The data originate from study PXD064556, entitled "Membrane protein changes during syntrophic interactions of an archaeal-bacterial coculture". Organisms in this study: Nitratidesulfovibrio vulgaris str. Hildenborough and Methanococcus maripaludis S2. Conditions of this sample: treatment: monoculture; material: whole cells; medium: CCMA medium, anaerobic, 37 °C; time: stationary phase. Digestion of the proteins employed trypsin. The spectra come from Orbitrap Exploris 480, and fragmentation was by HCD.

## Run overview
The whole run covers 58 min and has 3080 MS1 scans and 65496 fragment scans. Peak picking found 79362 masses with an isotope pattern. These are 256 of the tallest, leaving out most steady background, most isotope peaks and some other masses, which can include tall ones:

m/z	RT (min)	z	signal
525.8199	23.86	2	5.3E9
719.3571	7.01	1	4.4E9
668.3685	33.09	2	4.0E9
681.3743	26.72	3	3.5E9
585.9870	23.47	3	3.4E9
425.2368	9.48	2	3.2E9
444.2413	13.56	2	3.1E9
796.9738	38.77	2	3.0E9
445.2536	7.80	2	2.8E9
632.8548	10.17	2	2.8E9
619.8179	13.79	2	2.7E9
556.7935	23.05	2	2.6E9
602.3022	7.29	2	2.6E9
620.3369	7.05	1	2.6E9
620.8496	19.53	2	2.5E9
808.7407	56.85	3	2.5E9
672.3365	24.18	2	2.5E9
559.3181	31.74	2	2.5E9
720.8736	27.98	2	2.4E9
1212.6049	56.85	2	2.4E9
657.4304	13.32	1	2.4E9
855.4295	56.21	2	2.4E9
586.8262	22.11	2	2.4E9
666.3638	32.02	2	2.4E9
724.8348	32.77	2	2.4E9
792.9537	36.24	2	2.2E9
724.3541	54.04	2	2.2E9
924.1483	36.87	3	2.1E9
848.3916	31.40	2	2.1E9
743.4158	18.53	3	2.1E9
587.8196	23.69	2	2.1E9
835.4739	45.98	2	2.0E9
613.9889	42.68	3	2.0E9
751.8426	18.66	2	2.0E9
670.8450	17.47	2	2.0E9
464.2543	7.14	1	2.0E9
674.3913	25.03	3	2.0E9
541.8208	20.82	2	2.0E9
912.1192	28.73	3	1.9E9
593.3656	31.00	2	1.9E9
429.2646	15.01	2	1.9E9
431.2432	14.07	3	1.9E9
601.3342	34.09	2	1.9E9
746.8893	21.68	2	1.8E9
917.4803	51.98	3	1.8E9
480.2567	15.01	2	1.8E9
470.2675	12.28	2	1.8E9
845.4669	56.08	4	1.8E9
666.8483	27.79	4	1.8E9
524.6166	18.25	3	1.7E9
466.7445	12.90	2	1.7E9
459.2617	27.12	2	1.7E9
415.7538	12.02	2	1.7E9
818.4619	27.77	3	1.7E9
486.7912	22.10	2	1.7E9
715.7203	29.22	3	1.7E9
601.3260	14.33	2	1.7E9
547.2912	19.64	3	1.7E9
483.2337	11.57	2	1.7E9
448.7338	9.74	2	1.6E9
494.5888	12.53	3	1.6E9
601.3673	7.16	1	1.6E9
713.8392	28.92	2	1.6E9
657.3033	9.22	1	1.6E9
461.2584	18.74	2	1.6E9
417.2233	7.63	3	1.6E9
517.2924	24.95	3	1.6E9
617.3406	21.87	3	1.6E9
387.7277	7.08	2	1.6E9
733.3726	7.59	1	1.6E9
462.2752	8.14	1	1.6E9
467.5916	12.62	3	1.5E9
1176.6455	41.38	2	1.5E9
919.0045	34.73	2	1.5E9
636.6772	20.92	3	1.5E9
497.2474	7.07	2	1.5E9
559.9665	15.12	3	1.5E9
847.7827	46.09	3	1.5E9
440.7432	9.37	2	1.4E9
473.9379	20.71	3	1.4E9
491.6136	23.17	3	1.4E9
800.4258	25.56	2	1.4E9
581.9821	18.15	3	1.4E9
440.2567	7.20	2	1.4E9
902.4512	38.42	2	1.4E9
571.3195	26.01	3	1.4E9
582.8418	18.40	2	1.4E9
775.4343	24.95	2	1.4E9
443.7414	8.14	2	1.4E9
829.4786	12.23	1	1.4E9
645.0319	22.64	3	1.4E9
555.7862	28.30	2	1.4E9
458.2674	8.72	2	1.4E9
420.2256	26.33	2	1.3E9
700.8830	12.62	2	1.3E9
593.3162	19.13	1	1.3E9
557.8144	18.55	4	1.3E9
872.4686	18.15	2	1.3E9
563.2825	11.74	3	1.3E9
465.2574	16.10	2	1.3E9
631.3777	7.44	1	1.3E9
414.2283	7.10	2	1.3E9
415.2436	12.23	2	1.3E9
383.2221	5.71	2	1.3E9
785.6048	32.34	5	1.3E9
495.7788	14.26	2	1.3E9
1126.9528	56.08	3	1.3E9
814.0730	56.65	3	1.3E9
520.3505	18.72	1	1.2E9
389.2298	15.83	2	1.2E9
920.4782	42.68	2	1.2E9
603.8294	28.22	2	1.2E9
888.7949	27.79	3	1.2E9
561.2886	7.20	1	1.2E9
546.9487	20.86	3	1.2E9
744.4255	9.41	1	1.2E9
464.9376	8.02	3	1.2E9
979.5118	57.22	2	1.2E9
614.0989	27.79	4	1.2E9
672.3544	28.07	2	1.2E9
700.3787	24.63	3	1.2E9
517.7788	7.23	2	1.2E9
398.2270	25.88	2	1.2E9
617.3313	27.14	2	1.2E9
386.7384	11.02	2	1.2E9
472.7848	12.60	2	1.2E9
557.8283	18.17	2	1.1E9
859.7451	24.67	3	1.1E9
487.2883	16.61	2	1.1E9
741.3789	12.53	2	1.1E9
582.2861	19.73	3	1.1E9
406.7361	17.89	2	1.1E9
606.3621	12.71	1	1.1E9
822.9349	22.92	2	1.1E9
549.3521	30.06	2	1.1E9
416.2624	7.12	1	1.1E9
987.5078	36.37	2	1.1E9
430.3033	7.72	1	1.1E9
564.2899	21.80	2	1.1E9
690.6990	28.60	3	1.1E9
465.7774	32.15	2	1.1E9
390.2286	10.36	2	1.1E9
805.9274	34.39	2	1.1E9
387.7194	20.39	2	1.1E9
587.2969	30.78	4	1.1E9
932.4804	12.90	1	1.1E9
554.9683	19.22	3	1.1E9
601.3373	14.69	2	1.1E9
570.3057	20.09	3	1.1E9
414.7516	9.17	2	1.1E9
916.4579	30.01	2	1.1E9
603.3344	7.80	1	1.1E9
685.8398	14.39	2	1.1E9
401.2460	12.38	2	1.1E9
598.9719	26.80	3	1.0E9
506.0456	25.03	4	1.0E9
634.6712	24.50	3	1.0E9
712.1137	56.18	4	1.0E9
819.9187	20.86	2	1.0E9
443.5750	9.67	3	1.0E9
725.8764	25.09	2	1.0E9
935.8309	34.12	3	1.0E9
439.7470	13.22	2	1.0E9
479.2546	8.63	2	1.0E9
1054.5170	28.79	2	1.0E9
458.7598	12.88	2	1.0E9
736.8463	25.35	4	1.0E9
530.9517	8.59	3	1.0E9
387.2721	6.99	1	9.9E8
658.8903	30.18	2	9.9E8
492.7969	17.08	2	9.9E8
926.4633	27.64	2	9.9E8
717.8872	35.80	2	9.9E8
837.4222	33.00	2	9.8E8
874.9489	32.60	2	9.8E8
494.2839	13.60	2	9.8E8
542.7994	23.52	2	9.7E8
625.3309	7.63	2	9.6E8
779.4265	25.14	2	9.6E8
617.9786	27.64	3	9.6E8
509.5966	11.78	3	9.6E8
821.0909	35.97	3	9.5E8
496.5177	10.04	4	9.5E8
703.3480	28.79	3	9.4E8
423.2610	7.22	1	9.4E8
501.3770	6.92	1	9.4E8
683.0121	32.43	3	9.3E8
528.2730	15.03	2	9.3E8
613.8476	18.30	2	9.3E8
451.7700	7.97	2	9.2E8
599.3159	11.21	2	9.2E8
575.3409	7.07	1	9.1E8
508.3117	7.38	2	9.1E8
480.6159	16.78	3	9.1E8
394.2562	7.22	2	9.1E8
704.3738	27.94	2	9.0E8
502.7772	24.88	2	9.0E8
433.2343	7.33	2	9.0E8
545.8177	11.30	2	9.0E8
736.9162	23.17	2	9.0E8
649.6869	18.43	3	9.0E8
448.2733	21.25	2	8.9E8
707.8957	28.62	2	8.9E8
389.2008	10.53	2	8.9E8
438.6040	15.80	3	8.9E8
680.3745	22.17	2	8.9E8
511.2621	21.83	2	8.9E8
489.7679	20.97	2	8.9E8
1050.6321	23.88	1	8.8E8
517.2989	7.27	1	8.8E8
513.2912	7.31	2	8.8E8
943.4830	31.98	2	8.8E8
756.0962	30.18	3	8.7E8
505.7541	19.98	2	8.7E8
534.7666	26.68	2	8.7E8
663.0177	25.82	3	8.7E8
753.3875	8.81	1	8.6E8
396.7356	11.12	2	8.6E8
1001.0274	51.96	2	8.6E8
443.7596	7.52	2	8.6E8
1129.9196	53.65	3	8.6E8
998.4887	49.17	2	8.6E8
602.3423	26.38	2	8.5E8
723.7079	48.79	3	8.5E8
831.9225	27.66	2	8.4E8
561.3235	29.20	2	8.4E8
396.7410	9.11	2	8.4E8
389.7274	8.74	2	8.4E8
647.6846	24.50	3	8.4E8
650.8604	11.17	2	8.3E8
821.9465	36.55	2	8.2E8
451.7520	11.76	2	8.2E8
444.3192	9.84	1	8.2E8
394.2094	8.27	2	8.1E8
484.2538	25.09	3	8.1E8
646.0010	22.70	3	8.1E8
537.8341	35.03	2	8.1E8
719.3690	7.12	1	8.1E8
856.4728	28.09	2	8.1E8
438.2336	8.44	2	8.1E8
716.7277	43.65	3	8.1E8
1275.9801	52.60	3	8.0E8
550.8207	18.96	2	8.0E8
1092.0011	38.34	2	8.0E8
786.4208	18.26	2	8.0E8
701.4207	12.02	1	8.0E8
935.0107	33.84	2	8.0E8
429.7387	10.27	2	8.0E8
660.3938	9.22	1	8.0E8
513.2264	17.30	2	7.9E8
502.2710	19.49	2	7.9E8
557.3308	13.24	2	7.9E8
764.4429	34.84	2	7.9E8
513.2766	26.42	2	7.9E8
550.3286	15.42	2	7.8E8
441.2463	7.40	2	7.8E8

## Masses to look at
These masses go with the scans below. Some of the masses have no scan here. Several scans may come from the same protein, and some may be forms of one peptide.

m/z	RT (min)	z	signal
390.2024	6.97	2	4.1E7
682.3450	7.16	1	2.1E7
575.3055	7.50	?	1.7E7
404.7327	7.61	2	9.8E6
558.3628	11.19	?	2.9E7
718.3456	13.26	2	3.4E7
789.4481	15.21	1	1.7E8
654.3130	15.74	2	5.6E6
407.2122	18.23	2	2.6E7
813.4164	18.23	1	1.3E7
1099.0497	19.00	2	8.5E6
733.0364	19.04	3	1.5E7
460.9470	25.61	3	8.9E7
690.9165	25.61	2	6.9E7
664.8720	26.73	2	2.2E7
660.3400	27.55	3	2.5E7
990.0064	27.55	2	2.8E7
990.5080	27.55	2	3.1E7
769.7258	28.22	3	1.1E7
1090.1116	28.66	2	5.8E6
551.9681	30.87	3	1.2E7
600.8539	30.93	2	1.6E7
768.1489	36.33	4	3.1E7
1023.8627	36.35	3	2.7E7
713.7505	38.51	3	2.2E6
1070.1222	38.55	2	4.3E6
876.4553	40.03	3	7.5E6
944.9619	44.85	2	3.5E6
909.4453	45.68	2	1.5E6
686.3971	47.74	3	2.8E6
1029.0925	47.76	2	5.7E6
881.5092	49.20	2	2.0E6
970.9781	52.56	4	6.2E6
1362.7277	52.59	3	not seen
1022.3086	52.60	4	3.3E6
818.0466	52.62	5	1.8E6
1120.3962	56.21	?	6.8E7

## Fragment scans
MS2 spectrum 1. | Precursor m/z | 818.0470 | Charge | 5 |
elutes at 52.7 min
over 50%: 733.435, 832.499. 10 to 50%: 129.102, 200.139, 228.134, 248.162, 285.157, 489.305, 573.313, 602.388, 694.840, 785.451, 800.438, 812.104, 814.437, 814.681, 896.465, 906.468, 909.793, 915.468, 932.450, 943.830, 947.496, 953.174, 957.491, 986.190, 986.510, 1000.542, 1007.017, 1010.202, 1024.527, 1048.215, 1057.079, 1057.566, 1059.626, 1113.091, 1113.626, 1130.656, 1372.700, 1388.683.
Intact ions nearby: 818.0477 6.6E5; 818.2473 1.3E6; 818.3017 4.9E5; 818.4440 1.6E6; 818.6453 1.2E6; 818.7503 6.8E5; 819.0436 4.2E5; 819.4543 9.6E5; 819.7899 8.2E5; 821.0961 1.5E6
What it could be:
  GYEEKYEVYKVPFTEIANKEVGLGIVANIVMLGALTK | 0.90
Labelled peaks: y2 248.162 | y5 489.305 | y6 602.388 | y7 733.435 | y8 832.499 | y10 1059.626 | y11 1130.656 | b11 1388.683 | b11++ 694.840 | b23+++ 896.465 | b24++ 1372.700 | b24+++ 915.468 | b25+++ 953.174 | b26+++ 986.190 | y1-H2O 129.102 | y11-NH3 1113.626 | parent-H2O^5 814.437 | internal NI-CO 200.139 | internal NI 228.134 | internal VAN 285.157

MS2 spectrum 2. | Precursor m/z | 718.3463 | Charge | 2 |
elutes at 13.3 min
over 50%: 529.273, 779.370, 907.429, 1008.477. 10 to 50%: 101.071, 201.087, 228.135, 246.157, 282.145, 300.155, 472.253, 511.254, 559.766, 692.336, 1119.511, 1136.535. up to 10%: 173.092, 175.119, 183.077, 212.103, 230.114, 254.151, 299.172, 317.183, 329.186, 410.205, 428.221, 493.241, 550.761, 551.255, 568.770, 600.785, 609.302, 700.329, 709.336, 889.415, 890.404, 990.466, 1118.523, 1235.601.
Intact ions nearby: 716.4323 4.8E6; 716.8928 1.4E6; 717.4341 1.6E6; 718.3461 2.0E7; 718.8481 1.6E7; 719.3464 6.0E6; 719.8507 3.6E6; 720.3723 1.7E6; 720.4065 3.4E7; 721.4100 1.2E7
What it could be:
  EAVQTQSYGPEAR | 0.99
Labelled peaks: y1 175.119 | y2 246.157 | y4 472.253 | y5 529.273 | y6 692.336 | y7 779.370 | y9 1008.477 | y10 1136.535 | y10++ 568.770 | y11 1235.601 | b2 201.087 | b3 300.155 | y9-H2O 990.466 | y10-H2O 1118.523 | y10-NH3 1119.511 | y10-H2O++ 559.766 | y11-H2O++ 609.302 | b2-H2O 183.077 | b3-H2O 282.145 | b4-H2O 410.205 | b5-H2O 511.254 | b8-H2O 889.415 | a2 173.092 | parent-H2O++ 709.336 | internal QT-H2O 212.103 | internal VQ 228.135 | internal QT 230.114 | internal AVQ 299.172 | internal VQT 329.186 | imm Q 101.071

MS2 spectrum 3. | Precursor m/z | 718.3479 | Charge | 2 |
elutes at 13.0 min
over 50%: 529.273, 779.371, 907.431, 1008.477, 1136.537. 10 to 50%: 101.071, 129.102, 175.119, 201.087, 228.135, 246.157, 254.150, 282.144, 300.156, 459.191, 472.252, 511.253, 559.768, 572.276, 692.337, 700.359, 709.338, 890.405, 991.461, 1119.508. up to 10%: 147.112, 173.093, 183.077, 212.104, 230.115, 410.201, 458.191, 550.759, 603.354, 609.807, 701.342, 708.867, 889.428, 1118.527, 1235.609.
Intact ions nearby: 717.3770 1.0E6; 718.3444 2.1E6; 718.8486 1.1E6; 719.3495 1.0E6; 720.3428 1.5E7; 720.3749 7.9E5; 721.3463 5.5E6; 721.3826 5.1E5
Same precursor as scan 2 and at about the same time. Recurring here: scan 2's y2, y4, y5, y6, y7, y9, y10 and y11.
What it could be:
  EAVQTQSYGPEAR | 0.99
Labelled peaks: y1 175.119 | y2 246.157 | y4 472.252 | y5 529.273 | y6 692.337 | y7 779.371 | y9 1008.477 | y10 1136.537 | y11 1235.609 | b2 201.087 | b3 300.156 | y8-H2O 889.428 | y10-H2O 1118.527 | y10-NH3 1119.508 | y10-H2O++ 559.768 | b2-H2O 183.077 | b3-H2O 282.144 | b4-H2O 410.201 | b5-H2O 511.253 | a2 173.093 | parent-H2O++ 709.338 | internal QT-H2O 212.104 | internal VQ 228.135 | internal QT 230.115 | imm Q 101.071

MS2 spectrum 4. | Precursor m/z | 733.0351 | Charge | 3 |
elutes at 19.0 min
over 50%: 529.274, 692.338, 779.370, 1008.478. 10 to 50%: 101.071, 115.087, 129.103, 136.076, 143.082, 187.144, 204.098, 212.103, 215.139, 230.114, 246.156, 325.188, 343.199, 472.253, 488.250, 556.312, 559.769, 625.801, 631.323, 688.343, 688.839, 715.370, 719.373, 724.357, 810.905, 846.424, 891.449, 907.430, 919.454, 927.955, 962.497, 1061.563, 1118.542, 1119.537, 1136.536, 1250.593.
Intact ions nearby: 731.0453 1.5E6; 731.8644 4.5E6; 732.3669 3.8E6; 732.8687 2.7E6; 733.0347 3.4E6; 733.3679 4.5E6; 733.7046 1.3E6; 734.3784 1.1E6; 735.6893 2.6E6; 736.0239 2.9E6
Relative to scan 3, this peptide measures about 761.40 Da heavier. The peaks in common include scan 3's y2, y4, y5, y6, y7, y9 and y10. Moved by the same mass: that scan's b2 to 962.497 (b10 here), b3 to 1061.563 (b11 here).
What it could be:
  AASLYAGKEAVQTQSYGPEAR | 0.99
Labelled peaks: y2 246.156 | y4 472.253 | y5 529.274 | y6 692.338 | y7 779.370 | y8 907.430 | y9 1008.478 | y10 1136.536 | y15++ 810.905 | y16++ 846.424 | y17++ 927.955 | b2 143.082 | b3 230.114 | b4 343.199 | b10 962.497 | b11 1061.563 | y10-H2O++ 559.769 | b3-H2O 212.103 | b4-H2O 325.188 | b5-H2O 488.250 | a2 115.087 | imm Q 101.071 | imm Y 136.076

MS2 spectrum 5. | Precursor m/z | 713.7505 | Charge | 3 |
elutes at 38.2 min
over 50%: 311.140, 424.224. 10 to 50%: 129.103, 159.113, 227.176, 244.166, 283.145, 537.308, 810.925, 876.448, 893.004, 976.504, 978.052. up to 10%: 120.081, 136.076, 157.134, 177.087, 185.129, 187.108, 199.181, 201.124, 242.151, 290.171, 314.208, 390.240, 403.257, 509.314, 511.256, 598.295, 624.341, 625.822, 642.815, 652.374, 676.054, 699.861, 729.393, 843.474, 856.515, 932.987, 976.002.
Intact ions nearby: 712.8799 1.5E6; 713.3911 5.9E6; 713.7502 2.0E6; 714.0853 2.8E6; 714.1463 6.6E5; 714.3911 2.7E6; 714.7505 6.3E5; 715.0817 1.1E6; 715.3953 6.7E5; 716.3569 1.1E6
What it could be:
  LAGLVSKEEVEKALLDSIPK | 0.45
  LAGIVSKEEVEKALLDSIPK | 0.45
Leucine and isoleucine cannot be told apart here.
Labelled peaks (first sequence): y2 244.166 | y8 856.515 | y15++ 843.474 | y16++ 893.004 | y18++ 978.052 | y18+++ 652.374 | y19+++ 676.054 | b2 185.129 | b3 242.151 | y1-H2O 129.103 | a2 157.134

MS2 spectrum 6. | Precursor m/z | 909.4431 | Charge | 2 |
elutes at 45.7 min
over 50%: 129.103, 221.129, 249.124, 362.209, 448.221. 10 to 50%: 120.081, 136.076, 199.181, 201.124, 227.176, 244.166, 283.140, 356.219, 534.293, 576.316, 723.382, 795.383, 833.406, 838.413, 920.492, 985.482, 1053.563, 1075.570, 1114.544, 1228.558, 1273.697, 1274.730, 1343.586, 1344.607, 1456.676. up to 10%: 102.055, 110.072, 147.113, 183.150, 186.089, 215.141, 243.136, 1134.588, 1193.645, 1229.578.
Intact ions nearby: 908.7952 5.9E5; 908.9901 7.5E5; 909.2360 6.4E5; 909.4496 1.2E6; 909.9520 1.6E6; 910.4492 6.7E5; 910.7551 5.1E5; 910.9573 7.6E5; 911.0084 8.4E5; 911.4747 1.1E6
What it could be:
  TFLLDNEFDFKPGQF | 0.99
Labelled peaks: y4 448.221 | y5 576.316 | y6 723.382 | y7 838.413 | y8 985.482 | y10 1228.558 | y11 1343.586 | y12 1456.676 | b2 249.124 | b3 362.209 | b7 833.406 | a2 221.129 | internal GQ 186.089 | internal LL-CO 199.181 | internal LL 227.176 | internal PGQ 283.140 | imm E 102.055 | imm F 120.081

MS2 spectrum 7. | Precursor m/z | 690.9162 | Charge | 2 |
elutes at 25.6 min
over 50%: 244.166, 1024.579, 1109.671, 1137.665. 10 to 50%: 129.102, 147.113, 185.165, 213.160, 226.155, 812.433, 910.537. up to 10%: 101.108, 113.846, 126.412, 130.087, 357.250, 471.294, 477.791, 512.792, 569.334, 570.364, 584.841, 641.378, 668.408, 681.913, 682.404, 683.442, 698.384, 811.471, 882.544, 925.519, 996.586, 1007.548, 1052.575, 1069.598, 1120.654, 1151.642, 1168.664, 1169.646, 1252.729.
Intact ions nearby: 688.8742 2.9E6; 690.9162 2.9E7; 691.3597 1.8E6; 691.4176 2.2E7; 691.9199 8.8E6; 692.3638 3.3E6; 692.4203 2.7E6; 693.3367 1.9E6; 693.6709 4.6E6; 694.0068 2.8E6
What it could be:
  VIVDRDLVNLPK | 0.99
Labelled peaks: y1 147.113 | y2 244.166 | y3 357.250 | y4 471.294 | y5 570.364 | y6 683.442 | y8++ 477.791 | y9 1069.598 | y10 1168.664 | y10++ 584.841 | y11++ 641.378 | b2 213.160 | b6 698.384 | b7 811.471 | b8 910.537 | b9 1024.579 | b9++ 512.792 | b10 1137.665 | b10++ 569.334 | y1-H2O 129.102 | y1-NH3 130.087 | y2-H2O 226.155 | y9-NH3 1052.575 | y10-NH3 1151.642 | b9-NH3 1007.548 | a2 185.165 | a8 882.544 | a9 996.586 | a10 1109.671 | parent-H2O++ 681.913 | parent-NH3++ 682.404 | imm K 101.108

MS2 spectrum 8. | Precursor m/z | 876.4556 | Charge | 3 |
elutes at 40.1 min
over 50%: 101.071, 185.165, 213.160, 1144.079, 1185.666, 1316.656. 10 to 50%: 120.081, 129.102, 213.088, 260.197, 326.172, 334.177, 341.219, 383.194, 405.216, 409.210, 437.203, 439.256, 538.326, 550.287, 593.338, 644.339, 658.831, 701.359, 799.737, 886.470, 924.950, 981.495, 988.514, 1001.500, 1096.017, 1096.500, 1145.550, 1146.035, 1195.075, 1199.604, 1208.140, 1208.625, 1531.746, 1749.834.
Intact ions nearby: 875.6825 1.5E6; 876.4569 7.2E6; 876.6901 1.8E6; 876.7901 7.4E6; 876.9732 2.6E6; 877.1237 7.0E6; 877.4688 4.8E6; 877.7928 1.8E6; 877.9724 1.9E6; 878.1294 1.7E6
What it could be:
  VIQPDILVSMSQPAFDKYGYDLK | 0.90
Labelled peaks: y2 260.197 | y7 886.470 | y8 1001.500 | y11 1316.656 | y11++ 658.831 | y13 1531.746 | y15 1749.834 | y16++ 924.950 | y17++ 981.495 | y20++ 1144.079 | b2 213.160 | b3 341.219 | y1-H2O 129.102 | a2 185.165 | internal PD 213.088 | internal PDI 326.172 | internal PDIL 439.256 | internal PDILV 538.326 | imm Q 101.071 | imm F 120.081

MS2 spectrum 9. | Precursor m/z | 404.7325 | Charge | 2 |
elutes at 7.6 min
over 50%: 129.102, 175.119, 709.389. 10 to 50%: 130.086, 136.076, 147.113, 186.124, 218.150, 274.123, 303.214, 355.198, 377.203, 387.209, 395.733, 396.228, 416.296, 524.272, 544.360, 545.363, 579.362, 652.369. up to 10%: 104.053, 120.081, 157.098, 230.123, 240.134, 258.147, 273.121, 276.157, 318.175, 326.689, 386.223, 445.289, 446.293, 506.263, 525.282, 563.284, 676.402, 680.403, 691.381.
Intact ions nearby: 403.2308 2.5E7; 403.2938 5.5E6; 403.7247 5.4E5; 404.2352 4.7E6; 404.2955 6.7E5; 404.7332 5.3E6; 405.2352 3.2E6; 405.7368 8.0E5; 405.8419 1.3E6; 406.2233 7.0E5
What it could be:
  VGKFTEK | 0.99
Labelled peaks: y1 147.113 | y2 276.157 | y3 377.203 | y4 524.272 | y5 652.369 | y5++ 326.689 | y6 709.389 | y6++ 355.198 | b2 157.098 | y1-NH3 130.086 | y2-H2O 258.147 | y4-H2O 506.263 | y5-NH3++ 318.175 | y6-H2O 691.381 | a2 129.102 | internal GK 186.124 | imm F 120.081

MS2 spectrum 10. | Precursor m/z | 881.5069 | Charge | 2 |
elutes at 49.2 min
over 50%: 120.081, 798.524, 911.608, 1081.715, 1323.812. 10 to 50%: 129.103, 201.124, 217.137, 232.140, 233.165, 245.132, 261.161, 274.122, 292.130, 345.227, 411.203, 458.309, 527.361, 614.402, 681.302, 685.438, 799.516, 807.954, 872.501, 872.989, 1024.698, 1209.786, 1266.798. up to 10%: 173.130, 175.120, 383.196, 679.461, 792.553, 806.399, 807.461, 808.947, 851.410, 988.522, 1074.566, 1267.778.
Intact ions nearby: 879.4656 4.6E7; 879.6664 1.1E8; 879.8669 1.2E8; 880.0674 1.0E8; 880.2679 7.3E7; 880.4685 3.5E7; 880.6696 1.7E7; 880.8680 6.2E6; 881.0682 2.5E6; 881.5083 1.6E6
What it could be:
  FSGFGGQGIILAGVILGR | 0.99
Labelled peaks: y1 175.120 | y2 232.140 | y3 345.227 | y4 458.309 | y6 614.402 | y7 685.438 | y8 798.524 | y9 911.608 | y10 1024.698 | y11 1081.715 | y13 1266.798 | y14 1323.812 | b3 292.130 | b7 681.302 | b9 851.410 | b3-H2O 274.122 | parent-H2O++ 872.501 | parent-NH3++ 872.989 | imm F 120.081

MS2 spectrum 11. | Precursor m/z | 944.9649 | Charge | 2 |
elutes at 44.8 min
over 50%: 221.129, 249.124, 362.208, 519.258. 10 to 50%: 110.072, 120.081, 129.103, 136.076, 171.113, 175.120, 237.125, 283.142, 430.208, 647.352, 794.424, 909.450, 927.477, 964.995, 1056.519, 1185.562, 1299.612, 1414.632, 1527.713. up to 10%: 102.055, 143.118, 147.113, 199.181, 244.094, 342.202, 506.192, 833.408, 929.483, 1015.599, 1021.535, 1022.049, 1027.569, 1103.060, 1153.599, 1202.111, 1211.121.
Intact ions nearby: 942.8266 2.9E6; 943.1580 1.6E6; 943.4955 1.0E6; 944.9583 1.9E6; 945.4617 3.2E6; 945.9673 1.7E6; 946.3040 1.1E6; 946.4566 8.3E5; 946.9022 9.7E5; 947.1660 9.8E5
Compared with scan 6, the neutral mass is about 71.04 Da heavier. Recurring here: that scan's b2, b3 and b7. Moved by the same mass: that scan's y4 to 519.258 (y5 here), y5 to 647.352 (y6 here), y6 to 794.424 (y7 here), y7 to 909.450 (y8 here), y8 to 1056.519 (y9 here).
What it could be:
  TFLLDNEFDFKPGQFA | 0.99
Labelled peaks: y2 237.125 | y5 519.258 | y6 647.352 | y7 794.424 | y8 909.450 | y9 1056.519 | y10 1185.562 | y11 1299.612 | y12 1414.632 | y13 1527.713 | b2 249.124 | b3 362.208 | b7 833.408 | a2 221.129 | internal NE 244.094 | internal PGQ 283.142 | internal LLD 342.202 | internal PGQF 430.208 | internal DNEF 506.192 | imm E 102.055 | imm F 120.081

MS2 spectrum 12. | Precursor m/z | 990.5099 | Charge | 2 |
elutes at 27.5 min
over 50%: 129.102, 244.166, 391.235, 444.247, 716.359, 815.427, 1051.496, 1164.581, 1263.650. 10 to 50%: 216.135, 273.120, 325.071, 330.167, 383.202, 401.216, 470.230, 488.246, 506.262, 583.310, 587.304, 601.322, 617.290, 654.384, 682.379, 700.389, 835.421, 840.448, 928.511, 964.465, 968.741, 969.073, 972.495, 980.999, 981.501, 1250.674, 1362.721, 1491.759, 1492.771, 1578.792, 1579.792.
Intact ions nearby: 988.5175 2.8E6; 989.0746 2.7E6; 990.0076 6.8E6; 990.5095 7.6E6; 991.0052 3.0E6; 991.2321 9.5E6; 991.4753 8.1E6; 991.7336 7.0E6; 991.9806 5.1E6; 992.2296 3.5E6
What it could be:
  GGASKSEVVISESEIDFPK as its M+1 isotope | 0.99
Labelled peaks: y2 244.166 | y3 391.235 | y4 506.262 | y7 835.421 | y8 964.465 | y9 1051.496 | y10 1164.581 | y11 1263.650 | y12 1362.721 | y13 1491.759 | y14 1578.792 | b4 273.120 | b5 401.216 | b6 488.246 | b7 617.290 | b8 716.359 | b9 815.427 | b10 928.511 | y1-H2O 129.102 | b5-H2O 383.202 | parent-H2O++ 980.999 | internal SK 216.135 | internal ISE 330.167 | internal KSEV 444.247 | parent-H2O++ isotope 981.501 | y13 isotope 1492.771 | y14 isotope 1579.792

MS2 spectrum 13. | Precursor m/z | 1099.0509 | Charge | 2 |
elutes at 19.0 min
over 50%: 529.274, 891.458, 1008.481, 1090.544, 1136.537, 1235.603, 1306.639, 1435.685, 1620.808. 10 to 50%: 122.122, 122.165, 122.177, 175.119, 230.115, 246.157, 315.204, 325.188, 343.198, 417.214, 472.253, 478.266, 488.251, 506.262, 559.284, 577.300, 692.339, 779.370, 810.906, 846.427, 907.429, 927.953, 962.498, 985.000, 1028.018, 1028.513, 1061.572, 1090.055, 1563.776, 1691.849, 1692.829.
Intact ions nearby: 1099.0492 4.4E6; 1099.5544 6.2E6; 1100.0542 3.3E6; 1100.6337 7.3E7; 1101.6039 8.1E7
The same neutral mass as scan 4, at another charge and at about the same time. Recurring here: scan 4's y6, y7, y8, y9, y10, y15++, y16++ and y17++.
What it could be:
  AASLYAGKEAVQTQSYGPEAR | 0.99
Labelled peaks: y1 175.119 | y2 246.157 | y4 472.253 | y5 529.274 | y6 692.339 | y7 779.370 | y8 907.429 | y9 1008.481 | y10 1136.537 | y11 1235.603 | y12 1306.639 | y13 1435.685 | y14 1563.776 | y15 1620.808 | y15++ 810.906 | y16 1691.849 | y16++ 846.427 | y17++ 927.953 | y19++ 1028.018 | b3 230.115 | b4 343.198 | b5 506.262 | b6 577.300 | b9 891.458 | b10 962.498 | b11 1061.572 | b4-H2O 325.188 | b5-H2O 488.251 | b6-H2O 559.284 | a4 315.204 | a5 478.266 | parent-H2O++ 1090.055 | parent-NH3++ 1090.544 | y19++ isotope 1028.513

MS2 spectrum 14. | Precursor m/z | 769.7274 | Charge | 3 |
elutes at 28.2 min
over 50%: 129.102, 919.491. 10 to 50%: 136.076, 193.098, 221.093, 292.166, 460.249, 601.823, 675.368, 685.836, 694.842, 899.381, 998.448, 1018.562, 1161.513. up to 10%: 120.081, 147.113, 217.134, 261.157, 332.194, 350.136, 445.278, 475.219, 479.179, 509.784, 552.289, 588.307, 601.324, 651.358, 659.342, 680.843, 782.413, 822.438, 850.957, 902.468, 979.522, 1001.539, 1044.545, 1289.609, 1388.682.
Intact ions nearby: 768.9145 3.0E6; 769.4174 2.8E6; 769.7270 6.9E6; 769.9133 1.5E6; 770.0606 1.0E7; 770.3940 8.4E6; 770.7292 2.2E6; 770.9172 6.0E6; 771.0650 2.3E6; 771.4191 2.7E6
What it could be:
  GYEEKYEVYKVPFTEIANK | 0.99
Labelled peaks: y1 147.113 | y2 261.157 | y3 332.194 | y4 445.278 | y6 675.368 | y7 822.438 | y8 919.491 | y8++ 460.249 | y9 1018.562 | y9++ 509.784 | y14++ 850.957 | y16++ 979.522 | b2 221.093 | b3 350.136 | b4 479.179 | b7 899.381 | b8 998.448 | b9 1161.513 | b10 1289.609 | b11 1388.682 | b11++ 694.842 | y1-H2O 129.102 | y8-NH3 902.468 | y9-NH3 1001.539 | b11-H2O++ 685.836 | a2 193.098 | internal KY 292.166 | internal PFTE 475.219 | internal PFTEI 588.307 | internal PFTEIA 659.342 | imm F 120.081 | imm Y 136.076

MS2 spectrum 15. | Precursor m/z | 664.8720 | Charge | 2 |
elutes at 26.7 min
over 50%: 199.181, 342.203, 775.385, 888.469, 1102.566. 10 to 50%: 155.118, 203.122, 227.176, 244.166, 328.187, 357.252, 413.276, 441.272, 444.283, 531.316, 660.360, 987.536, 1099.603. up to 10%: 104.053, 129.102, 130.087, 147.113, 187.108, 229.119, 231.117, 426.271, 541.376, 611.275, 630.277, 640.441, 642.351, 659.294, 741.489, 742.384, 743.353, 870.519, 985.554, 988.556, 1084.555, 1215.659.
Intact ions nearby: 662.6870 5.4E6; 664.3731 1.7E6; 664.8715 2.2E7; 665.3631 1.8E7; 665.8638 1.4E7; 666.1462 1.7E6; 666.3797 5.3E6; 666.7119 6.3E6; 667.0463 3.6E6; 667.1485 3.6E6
What it could be:
  IIDVIDESPTVK | 0.99
Labelled peaks: y1 147.113 | y4 444.283 | y5 531.316 | y6 660.360 | y7 775.385 | y8 888.469 | y9 987.536 | y10 1102.566 | y11 1215.659 | b2 227.176 | b3 342.203 | b4 441.272 | y1-H2O 129.102 | y1-NH3 130.087 | y4-H2O 426.271 | y6-H2O 642.351 | y10-H2O 1084.555 | a2 199.181 | a4 413.276 | internal ID 229.119 | internal IDV 328.187

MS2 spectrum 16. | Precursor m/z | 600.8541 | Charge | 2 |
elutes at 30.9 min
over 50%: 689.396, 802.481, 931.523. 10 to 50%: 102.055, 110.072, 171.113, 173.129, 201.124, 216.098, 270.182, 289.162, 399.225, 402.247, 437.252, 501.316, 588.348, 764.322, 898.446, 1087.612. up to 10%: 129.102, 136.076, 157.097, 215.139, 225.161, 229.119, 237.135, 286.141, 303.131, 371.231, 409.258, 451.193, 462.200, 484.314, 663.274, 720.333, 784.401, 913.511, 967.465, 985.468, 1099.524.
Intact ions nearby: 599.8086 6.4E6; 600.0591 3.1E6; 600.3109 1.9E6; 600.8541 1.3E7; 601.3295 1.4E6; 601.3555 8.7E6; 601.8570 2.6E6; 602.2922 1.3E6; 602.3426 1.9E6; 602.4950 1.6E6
What it could be:
  LGVEITSVIGGR | 0.99
Labelled peaks: y3 289.162 | y4 402.247 | y5 501.316 | y6 588.348 | y7 689.396 | y8 802.481 | y9 931.523 | y11 1087.612 | b2 171.113 | b3 270.182 | b4 399.225 | y9-H2O 913.511 | a4 371.231 | internal GV-CO 129.102 | internal GV 157.097 | internal VE-CO 201.124 | internal IT 215.139 | internal VE 229.119 | internal GVE 286.141 | imm E 102.055

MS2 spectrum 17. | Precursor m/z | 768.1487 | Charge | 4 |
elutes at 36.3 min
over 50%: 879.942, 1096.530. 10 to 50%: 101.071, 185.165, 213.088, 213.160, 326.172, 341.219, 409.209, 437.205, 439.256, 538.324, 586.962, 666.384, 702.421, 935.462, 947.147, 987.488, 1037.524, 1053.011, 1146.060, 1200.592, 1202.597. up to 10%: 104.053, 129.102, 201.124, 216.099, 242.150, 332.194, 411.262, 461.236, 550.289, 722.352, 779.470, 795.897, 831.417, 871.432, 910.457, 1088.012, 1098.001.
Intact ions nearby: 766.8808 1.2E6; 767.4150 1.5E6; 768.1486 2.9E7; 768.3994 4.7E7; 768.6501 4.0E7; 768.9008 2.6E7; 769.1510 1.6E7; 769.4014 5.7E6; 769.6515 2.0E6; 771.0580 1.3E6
Compared with scan 8, this peptide measures about 442.22 Da heavier. Shared peaks include that scan's b2 and b3. Shifted by that mass, divided by the ion's charge: scan 8's y2 to 702.421 (y6 here), y11++ to 879.942 (y15++ here), y16++ to 1146.060 (y20++ here), y17++ to 1202.597 (y21++ here).
What it could be:
  VIQPDILVSMSQPAFDKYGYDLKENAK | 0.99
Labelled peaks: y3 332.194 | y4 461.236 | y6 702.421 | y9 1037.524 | y10 1200.592 | y12++ 722.352 | y13++ 795.897 | y14++ 831.417 | y15++ 879.942 | y15+++ 586.962 | y17++ 987.488 | y18++ 1053.011 | y19++ 1096.530 | y20++ 1146.060 | y21++ 1202.597 | y24+++ 910.457 | b2 213.160 | b3 341.219 | b6 666.384 | b7 779.470 | y1-H2O 129.102 | y2-NH3 201.124 | y15-NH3++ 871.432 | y16-NH3++ 935.462 | y19-NH3++ 1088.012 | a2 185.165 | internal PD 213.088 | internal SQ 216.099 | internal IQ 242.150 | internal PDI 326.172 | internal PDIL 439.256 | internal PDILV 538.324 | imm Q 101.071 | imm M 104.053

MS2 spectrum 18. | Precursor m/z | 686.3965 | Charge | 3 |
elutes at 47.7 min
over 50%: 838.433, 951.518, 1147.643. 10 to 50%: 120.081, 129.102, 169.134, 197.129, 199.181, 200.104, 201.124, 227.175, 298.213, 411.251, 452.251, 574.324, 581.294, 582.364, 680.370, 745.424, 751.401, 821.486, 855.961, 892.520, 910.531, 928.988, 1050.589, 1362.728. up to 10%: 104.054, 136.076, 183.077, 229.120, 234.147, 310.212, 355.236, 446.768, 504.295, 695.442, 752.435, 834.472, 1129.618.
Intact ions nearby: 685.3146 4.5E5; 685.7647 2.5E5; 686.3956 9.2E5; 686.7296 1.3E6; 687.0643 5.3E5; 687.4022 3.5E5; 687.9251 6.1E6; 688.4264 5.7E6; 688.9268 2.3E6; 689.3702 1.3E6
What it could be:
  ILAVAGGIGSAPVISAVEAFSK | 0.99
Labelled peaks: y2 234.147 | y4 452.251 | y5 581.294 | y6 680.370 | y7 751.401 | y8 838.433 | y9 951.518 | y10 1050.589 | y11 1147.643 | y11++ 574.324 | y14 1362.728 | b2 227.175 | b3 298.213 | b7 582.364 | b8 695.442 | b11 910.531 | y1-H2O 129.102 | y11-H2O 1129.618 | b10-H2O 821.486 | b11-H2O 892.520 | a2 199.181 | internal PV-CO 169.134 | internal PV 197.129 | internal IS 201.124 | internal VE 229.120 | internal PVI 310.212 | internal LAVA 355.236 | imm F 120.081

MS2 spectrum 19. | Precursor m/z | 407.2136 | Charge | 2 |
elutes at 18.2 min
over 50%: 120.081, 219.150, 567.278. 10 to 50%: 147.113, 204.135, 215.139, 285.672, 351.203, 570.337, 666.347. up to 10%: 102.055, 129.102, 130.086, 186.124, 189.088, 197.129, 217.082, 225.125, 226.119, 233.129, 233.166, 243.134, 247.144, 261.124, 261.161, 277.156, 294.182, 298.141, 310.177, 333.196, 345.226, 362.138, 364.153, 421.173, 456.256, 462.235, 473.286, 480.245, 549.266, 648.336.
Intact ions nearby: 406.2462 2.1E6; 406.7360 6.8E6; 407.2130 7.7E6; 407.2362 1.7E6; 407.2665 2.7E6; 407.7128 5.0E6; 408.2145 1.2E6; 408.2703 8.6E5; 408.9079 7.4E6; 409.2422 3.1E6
What it could be:
  FVSEFGK | 0.99
Labelled peaks: y1 147.113 | y2 204.135 | y3 351.203 | y4 480.245 | y5 567.278 | y6 666.347 | b2 247.144 | y1-H2O 129.102 | y1-NH3 130.086 | y2-H2O 186.124 | y4-H2O 462.235 | y5-H2O 549.266 | y6-H2O 648.336 | a2 219.150 | internal SE-CO 189.088 | internal SE 217.082 | internal SEF 364.153 | internal SEFG 421.173 | imm E 102.055 | imm F 120.081

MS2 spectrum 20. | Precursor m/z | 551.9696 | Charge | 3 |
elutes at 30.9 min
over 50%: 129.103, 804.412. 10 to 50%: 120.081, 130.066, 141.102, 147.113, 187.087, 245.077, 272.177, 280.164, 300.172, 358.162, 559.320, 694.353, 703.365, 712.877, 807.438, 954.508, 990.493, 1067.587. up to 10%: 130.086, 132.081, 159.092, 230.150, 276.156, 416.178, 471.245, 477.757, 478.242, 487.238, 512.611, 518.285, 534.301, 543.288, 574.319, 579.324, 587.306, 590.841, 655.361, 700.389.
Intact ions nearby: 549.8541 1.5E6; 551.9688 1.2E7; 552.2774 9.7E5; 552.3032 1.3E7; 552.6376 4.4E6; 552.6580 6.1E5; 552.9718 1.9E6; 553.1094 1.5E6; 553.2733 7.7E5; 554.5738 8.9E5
What it could be:
  TKDELLFLDRFEK | 0.99
Labelled peaks: y1 147.113 | y2 276.156 | y4 579.324 | y5 694.353 | y6 807.438 | y7 954.508 | y7++ 477.757 | y8 1067.587 | y8++ 534.301 | y9++ 590.841 | y10++ 655.361 | y11++ 712.877 | y12+++ 518.285 | b2 230.150 | b5 587.306 | b6 700.389 | y1-H2O 129.103 | y1-NH3 130.086 | internal DEL 358.162 | internal DELL 471.245 | imm F 120.081

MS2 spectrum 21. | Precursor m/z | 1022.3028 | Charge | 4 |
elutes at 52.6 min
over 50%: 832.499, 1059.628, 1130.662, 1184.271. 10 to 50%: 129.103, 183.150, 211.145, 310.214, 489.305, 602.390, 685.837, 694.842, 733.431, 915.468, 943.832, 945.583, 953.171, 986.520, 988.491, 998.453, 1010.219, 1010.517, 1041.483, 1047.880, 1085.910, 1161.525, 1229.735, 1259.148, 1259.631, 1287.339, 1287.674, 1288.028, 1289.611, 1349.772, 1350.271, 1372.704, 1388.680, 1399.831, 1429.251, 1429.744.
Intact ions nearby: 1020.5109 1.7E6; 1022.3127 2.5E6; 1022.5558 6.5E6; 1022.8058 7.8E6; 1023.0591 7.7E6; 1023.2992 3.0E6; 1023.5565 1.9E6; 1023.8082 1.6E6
The same neutral mass as scan 1, at another charge and at about the same time. Shared peaks include scan 1's b24+++, b25+++, y5, y6, y7, y8, y10 and y11.
What it could be:
  GYEEKYEVYKVPFTEIANKEVGLGIVANIVMLGALTK | 0.90
Labelled peaks: y5 489.305 | y6 602.390 | y7 733.431 | y8 832.499 | y9 945.583 | y10 1059.628 | y11 1130.662 | y12 1229.735 | y14 1399.831 | y26++ 1349.772 | b8 998.453 | b9 1161.525 | b10 1289.611 | b11 1388.680 | b11++ 694.842 | b16++ 988.491 | b21++ 1259.148 | b24++ 1372.704 | b24+++ 915.468 | b25++ 1429.251 | b25+++ 953.171 | b28+++ 1047.880 | y1-H2O 129.103 | b11-H2O++ 685.837 | y26++ isotope 1350.271 | b25++ isotope 1429.744

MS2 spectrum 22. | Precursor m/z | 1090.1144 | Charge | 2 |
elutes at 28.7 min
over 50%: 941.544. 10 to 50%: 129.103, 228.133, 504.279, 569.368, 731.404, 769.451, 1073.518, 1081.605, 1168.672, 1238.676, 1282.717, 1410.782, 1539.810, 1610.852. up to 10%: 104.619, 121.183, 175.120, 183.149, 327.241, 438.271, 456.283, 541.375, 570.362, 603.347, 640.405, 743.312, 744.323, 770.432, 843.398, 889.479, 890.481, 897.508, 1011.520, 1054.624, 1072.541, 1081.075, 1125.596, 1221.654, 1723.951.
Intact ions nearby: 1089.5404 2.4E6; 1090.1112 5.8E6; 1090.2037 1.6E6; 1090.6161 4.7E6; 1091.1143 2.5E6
What it could be:
  KVVEIAEQNNIPIQVSLER | 0.99
Labelled peaks: y1 175.120 | y4 504.279 | y5 603.347 | y6 731.404 | y8 941.544 | y9 1054.624 | y10 1168.672 | y11 1282.717 | y12 1410.782 | y13 1539.810 | y14 1610.852 | y15 1723.951 | b3 327.241 | b4 456.283 | b5 569.368 | b6 640.405 | b7 769.451 | b8 897.508 | b10 1125.596 | b11 1238.676 | b4-H2O 438.271 | b11-NH3 1221.654 | a5 541.375 | parent-NH3++ 1081.605 | internal NI 228.133

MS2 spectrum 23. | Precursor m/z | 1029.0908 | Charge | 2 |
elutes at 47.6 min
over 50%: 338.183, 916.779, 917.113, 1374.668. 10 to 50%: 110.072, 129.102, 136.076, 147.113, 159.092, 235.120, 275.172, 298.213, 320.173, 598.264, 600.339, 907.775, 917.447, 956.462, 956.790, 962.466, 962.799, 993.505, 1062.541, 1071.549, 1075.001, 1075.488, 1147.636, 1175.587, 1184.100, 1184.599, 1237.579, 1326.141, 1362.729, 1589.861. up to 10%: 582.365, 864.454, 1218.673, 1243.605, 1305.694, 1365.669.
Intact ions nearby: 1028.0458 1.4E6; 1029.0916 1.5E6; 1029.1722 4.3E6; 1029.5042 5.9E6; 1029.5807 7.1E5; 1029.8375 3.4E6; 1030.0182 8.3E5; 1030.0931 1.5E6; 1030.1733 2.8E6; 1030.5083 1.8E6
Same neutral mass as scan 18, in a different charge state and at about the same time. The peaks in common include scan 18's b3, b7, y11 and y14.
What it could be:
  ILAVAGGIGSAPVISAVEAFSK | 0.90
Labelled peaks: y1 147.113 | y11 1147.636 | y12 1218.673 | y13 1305.694 | y14 1362.729 | y17 1589.861 | b3 298.213 | b7 582.365 | y1-H2O 129.102

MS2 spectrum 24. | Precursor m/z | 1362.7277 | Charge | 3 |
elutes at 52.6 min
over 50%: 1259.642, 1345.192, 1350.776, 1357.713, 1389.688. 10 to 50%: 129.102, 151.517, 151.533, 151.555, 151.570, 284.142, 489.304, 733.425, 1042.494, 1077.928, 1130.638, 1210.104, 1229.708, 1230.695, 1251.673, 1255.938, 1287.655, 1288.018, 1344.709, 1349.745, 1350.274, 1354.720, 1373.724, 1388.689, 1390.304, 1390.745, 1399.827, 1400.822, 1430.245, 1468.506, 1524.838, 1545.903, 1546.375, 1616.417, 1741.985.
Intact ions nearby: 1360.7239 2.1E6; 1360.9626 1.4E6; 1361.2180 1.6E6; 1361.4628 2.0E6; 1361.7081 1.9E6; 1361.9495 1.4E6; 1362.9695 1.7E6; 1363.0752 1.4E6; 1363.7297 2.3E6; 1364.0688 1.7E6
The same neutral mass as scan 21, at another charge and at about the same time. The peaks in common include scan 21's b11, y5, y7, y12, y14 and y26++.
What it could be:
  GYEEKYEVYKVPFTEIANKEVGLGIVANIVMLGALTK | 0.60
  something unlisted | 0.40
Labelled peaks: y5 489.304 | y7 733.425 | y12 1229.708 | y14 1399.827 | y26++ 1349.745 | b11 1388.689 | b22++ 1287.655 | y1-H2O 129.102 | y27-H2O++ 1390.304 | b11 isotope 1389.688 | y14 isotope 1400.822

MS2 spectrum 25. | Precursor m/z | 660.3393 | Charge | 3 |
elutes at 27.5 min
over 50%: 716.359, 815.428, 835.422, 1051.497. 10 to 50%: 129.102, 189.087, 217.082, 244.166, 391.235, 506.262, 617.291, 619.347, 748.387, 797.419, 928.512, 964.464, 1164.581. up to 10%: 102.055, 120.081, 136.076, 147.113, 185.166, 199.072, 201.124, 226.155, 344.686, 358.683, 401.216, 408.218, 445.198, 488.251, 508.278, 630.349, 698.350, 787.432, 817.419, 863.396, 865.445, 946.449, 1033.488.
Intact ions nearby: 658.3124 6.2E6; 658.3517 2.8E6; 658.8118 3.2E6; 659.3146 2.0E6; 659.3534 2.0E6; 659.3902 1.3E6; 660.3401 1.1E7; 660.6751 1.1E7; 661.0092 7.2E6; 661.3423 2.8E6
What it could be:
  GGASKSEVVISESEIDFPK | 0.99
Labelled peaks: y1 147.113 | y2 244.166 | y3 391.235 | y4 506.262 | y5 619.347 | y6 748.387 | y7 835.422 | y8 964.464 | y9 1051.497 | y10 1164.581 | b5 401.216 | b6 488.251 | b7 617.291 | b8 716.359 | b8++ 358.683 | b9 815.428 | b9++ 408.218 | b10 928.512 | b11++ 508.278 | y1-H2O 129.102 | y2-H2O 226.155 | y7-H2O 817.419 | y8-H2O 946.449 | y9-H2O 1033.488 | b8-H2O 698.350 | b9-H2O 797.419 | a9 787.432 | internal SE-CO 189.087 | internal SE-H2O 199.072 | internal IS 201.124 | internal SE 217.082 | imm E 102.055 | imm F 120.081

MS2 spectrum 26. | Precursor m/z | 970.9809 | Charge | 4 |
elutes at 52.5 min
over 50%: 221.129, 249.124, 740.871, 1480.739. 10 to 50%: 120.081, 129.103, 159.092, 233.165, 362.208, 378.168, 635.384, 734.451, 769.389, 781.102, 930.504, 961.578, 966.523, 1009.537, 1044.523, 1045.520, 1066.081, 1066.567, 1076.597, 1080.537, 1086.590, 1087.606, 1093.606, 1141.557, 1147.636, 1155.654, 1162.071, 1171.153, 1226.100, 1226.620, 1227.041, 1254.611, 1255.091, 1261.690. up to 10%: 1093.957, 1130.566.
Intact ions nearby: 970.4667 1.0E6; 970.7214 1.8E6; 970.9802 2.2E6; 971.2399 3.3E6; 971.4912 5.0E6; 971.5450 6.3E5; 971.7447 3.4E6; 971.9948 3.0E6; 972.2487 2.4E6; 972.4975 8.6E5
What it could be:
  TFLLDN(+0.98)EFDFKPGQFAMVWIPEIDEKPFGFSSK | 0.20
  TFLLDNEFDFKPGQFAMVWIPEIDEKPFGFSSK as its M+1 isotope | 0.15
  TFLLDNEFDFKPGQFAMVWLPEIDEKPFGFSSK as its M+1 isotope | 0.15
  TFLLDNEFDFKPGQ(+0.98)FAMVWIPEIDEKPFGFSSK | 0.05
  something unlisted | 0.45
Labelled peaks (first sequence): y7 769.389 | y10 1141.557 | y13 1480.739 | y13++ 740.871 | b2 249.124 | b3 362.208 | y1-H2O 129.103 | a2 221.129 | imm F 120.081 | imm W 159.092

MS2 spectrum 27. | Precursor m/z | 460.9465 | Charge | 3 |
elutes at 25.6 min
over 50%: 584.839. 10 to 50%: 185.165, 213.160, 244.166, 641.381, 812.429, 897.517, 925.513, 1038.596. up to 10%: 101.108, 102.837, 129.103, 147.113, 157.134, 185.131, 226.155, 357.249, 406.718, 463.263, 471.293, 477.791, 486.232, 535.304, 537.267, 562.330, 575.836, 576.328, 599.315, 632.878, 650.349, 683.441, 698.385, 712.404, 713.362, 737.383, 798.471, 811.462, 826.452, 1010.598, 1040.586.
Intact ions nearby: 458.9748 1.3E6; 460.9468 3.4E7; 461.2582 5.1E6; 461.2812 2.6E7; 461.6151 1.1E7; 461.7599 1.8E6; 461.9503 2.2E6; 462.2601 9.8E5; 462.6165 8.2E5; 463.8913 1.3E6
The same neutral mass as scan 7, at another charge and at about the same time. The peaks in common include scan 7's y1, y2, y3, y4, y6, y8++, y10++ and y11++.
What it could be:
  VIVDRDLVNLPK | 0.99
Labelled peaks: y1 147.113 | y2 244.166 | y3 357.249 | y4 471.293 | y6 683.441 | y7 798.471 | y8++ 477.791 | y9++ 535.304 | y10++ 584.839 | y11++ 641.381 | b2 213.160 | b6 698.385 | b7 811.462 | y1-H2O 129.103 | y2-H2O 226.155 | y10-H2O++ 575.836 | y10-NH3++ 576.328 | a2 185.165 | internal VDRD 486.232 | imm K 101.108

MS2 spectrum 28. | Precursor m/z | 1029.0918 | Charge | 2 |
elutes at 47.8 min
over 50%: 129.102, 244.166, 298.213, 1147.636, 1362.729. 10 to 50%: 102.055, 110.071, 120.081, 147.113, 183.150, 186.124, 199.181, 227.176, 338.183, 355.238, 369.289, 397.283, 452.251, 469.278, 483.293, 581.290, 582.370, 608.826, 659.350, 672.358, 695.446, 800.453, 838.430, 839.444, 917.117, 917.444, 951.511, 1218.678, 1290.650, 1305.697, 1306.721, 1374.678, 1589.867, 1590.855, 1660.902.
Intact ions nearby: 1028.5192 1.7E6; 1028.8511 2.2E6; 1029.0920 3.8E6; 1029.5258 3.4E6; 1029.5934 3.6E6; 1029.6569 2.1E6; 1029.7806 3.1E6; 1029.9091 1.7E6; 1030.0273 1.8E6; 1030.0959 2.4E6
The same neutral mass as scan 18, at another charge and at about the same time. Recurring here: scan 18's b7, b8, y4, y5, y8, y9, y11 and y14.
What it could be:
  ILAVAGGIGSAPVISAVEAFSK | 0.99
Labelled peaks: y1 147.113 | y4 452.251 | y5 581.290 | y8 838.430 | y9 951.511 | y11 1147.636 | y12 1218.678 | y13 1305.697 | y14 1362.729 | y17 1589.867 | y18 1660.902 | b2 227.176 | b3 298.213 | b4 397.283 | b7 582.370 | b8 695.446 | y1-H2O 129.102 | a2 199.181 | a4 369.289 | imm E 102.055 | imm F 120.081

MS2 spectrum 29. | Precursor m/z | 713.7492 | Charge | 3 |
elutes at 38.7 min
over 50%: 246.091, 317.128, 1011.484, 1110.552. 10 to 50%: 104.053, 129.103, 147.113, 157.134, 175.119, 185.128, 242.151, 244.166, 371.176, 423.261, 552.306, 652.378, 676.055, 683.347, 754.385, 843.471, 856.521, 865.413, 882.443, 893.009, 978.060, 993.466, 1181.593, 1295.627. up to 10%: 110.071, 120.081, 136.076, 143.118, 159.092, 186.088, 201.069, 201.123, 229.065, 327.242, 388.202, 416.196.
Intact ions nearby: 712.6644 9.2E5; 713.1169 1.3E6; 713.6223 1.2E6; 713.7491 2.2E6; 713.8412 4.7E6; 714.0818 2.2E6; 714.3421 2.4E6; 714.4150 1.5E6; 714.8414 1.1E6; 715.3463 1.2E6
What it could be:
  LAGLVSKEEVEKALLDSIPK | 0.45
  LAGIVSKEEVEKALLDSIPK | 0.45
Leucine and isoleucine cannot be told apart here.
Labelled peaks (first sequence): y1 147.113 | y2 244.166 | y8 856.521 | y15++ 843.471 | y16++ 893.009 | y18++ 978.060 | y18+++ 652.378 | y19+++ 676.055 | b2 185.128 | b3 242.151 | y1-H2O 129.103 | a2 157.134
Probable second peptide in the scan: MNAVEQAMEYIK/2 at m/z 713.84, with b2 246.091 | b3 317.128 | b4 416.196 | y3 423.261 | y4 552.306 | y5 683.347 | y6 754.385 | y7 882.443 | y8 1011.484 | y9 1110.552 | y10 1181.593 | y11 1295.627

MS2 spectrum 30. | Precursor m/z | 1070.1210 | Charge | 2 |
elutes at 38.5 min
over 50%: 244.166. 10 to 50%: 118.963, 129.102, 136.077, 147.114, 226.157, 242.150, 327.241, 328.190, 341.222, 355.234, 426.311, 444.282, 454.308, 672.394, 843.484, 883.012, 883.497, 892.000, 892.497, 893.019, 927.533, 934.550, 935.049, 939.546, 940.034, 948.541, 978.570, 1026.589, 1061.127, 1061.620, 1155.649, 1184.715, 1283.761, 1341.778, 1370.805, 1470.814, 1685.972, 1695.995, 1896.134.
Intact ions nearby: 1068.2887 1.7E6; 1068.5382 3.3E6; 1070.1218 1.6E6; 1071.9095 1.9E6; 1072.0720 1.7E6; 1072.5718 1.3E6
What it could be:
  LAGLVSKEEVEKALLDSIPK | 0.50
  LAGIVSKEEVEKALLDSIPK | 0.50
Leucine and isoleucine cannot be told apart here.
Labelled peaks (first sequence): y1 147.114 | y2 244.166 | y4 444.282 | y6 672.394 | y12 1341.778 | y13 1470.814 | y15++ 843.484 | y16++ 893.019 | b3 242.150 | b4 355.234 | b5 454.308 | b10 1026.589 | b17++ 892.000 | b18++ 948.541 | y1-H2O 129.102 | y2-H2O 226.157 | b17-NH3++ 883.497 | b18-H2O++ 939.546 | b18-NH3++ 940.034 | a4 327.241 | a5 426.311 | parent-H2O++ 1061.127 | parent-NH3++ 1061.620 | internal AGLV 341.222 | b17++ isotope 892.497

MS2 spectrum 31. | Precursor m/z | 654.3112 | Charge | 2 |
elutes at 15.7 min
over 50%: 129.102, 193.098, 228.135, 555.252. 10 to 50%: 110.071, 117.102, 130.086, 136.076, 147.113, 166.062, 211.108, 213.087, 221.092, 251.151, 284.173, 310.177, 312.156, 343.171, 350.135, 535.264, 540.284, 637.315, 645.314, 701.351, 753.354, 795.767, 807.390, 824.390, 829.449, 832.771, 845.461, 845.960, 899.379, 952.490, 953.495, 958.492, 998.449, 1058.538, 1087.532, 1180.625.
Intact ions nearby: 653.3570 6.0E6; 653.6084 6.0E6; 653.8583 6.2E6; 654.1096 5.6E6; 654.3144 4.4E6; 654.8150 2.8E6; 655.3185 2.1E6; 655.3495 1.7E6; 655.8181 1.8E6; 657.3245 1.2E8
Against scan 14, this peptide measures about 999.55 Da lighter. Recurring here: that scan's b2, b3, b7, b8 and y1.
What it could be:
  GYEEKYEVYK | 0.99
Labelled peaks: y1 147.113 | y2 310.177 | y5 701.351 | y6 829.449 | y7 958.492 | y8 1087.532 | b2 221.092 | b3 350.135 | b7 899.379 | b8 998.449 | y1-H2O 129.102 | y1-NH3 130.086 | y8-H2O++ 535.264 | a2 193.098 | parent-H2O++ 645.314 | imm Y 136.076

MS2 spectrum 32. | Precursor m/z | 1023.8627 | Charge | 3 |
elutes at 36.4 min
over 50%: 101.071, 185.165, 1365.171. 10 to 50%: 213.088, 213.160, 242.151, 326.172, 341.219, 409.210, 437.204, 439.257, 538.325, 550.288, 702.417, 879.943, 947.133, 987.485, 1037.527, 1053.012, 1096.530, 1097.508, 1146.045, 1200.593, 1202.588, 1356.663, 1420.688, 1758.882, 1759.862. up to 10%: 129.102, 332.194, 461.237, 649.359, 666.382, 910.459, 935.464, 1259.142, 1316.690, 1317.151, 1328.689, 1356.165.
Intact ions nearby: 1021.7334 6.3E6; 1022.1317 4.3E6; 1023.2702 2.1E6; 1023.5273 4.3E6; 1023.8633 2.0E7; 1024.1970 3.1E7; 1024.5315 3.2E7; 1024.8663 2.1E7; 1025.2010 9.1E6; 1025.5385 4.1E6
Same neutral mass as scan 17, at another charge and at about the same time. Recurring here: scan 17's y10, y15++, y17++, y18++, y19++, y20++, y21++ and y24+++.
What it could be:
  VIQPDILVSMSQPAFDKYGYDLKENAK | 0.99
Labelled peaks: y3 332.194 | y4 461.237 | y6 702.417 | y9 1037.527 | y10 1200.593 | y11 1328.689 | y15 1758.882 | y15++ 879.943 | y17++ 987.485 | y18++ 1053.012 | y19++ 1096.530 | y20++ 1146.045 | y21++ 1202.588 | y22++ 1259.142 | y24++ 1365.171 | y24+++ 910.459 | b2 213.160 | b3 341.219 | b6 666.382 | y1-H2O 129.102 | y16-NH3++ 935.464 | y24-H2O++ 1356.165 | y24-NH3++ 1356.663 | y25-NH3++ 1420.688 | b6-NH3 649.359 | a2 185.165 | internal PD 213.088 | internal IQ 242.151 | internal PDI 326.172 | internal PDIL 439.257 | internal PDILV 538.325 | imm Q 101.071

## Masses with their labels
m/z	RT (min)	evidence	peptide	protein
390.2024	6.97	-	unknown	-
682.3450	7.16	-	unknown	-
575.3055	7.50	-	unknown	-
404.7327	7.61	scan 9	VGKFTEK	pyrK
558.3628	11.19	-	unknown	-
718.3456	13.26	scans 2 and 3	EAVQTQSYGPEAR	korG
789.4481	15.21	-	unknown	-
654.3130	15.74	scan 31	GYEEKYEVYK	korG
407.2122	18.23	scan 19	FVSEFGK	pyrK
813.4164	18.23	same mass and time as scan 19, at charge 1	FVSEFGK	pyrK
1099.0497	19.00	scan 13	AASLYAGKEAVQTQSYGPEAR	korG
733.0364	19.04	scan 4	AASLYAGKEAVQTQSYGPEAR	korG
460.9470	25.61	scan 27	VIVDRDLVNLPK	korG
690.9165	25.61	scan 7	VIVDRDLVNLPK	korG
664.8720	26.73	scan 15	IIDVIDESPTVK	pyrK
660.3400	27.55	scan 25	GGASKSEVVISESEIDFPK	korG
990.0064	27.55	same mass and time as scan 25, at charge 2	GGASKSEVVISESEIDFPK	korG
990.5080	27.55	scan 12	GGASKSEVVISESEIDFPK as its M+1 isotope	korG
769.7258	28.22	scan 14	GYEEKYEVYKVPFTEIANK	korG
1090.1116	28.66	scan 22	KVVEIAEQNNIPIQVSLER	pyrK
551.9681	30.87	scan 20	TKDELLFLDRFEK	pyrK
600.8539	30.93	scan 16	LGVEITSVIGGR	pyrK
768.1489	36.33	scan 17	VIQPDILVSMSQPAFDKYGYDLKENAK	korG
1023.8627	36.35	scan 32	VIQPDILVSMSQPAFDKYGYDLKENAK	korG
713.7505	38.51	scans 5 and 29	LAGLVSKEEVEKALLDSIPK (I or L uncertain)	korG
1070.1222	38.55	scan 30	LAGLVSKEEVEKALLDSIPK (I or L uncertain)	korG
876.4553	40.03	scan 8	VIQPDILVSMSQPAFDKYGYDLK	korG
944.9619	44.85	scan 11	TFLLDNEFDFKPGQFA	pyrK
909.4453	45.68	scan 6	TFLLDNEFDFKPGQF	pyrK
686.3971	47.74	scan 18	ILAVAGGIGSAPVISAVEAFSK	pyrK
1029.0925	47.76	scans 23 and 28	ILAVAGGIGSAPVISAVEAFSK	pyrK
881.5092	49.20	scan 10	FSGFGGQGIILAGVILGR	korG
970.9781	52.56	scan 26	TFLLDN(+0.98)EFDFKPGQFAMVWIPEIDEKPFGFSSK (only a guess)	pyrK, if the peptide is right
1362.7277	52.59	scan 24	GYEEKYEVYKVPFTEIANKEVGLGIVANIVMLGALTK (uncertain)	korG, if the peptide is right
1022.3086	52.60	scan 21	GYEEKYEVYKVPFTEIANKEVGLGIVANIVMLGALTK	korG
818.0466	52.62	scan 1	GYEEKYEVYKVPFTEIANKEVGLGIVANIVMLGALTK	korG
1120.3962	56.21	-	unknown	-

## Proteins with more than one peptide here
- Scans 1, 2, 3, 4, 5, 7, 8, 10, 12, 13, 14, 17, 21, 25, 27, 29, 30, 31 and 32: 11 peptides of 2-oxoglutarate oxidoreductase gamma subunit (korG, Q6LXN4). These scans cover residues 7-160 of its 177 residues. Scan 24 may belong here too.
- Scans 6, 9, 11, 15, 16, 18, 19, 20, 22, 23 and 28: 9 peptides of Probable dihydroorotate dehydrogenase B (NAD(+)), electron transfer subunit (pyrK, Q6LYR9). These scans cover residues 9-36, 61-67, 94-140, 186-204 and 239-245 of its 255 residues. Scan 26 may belong here too.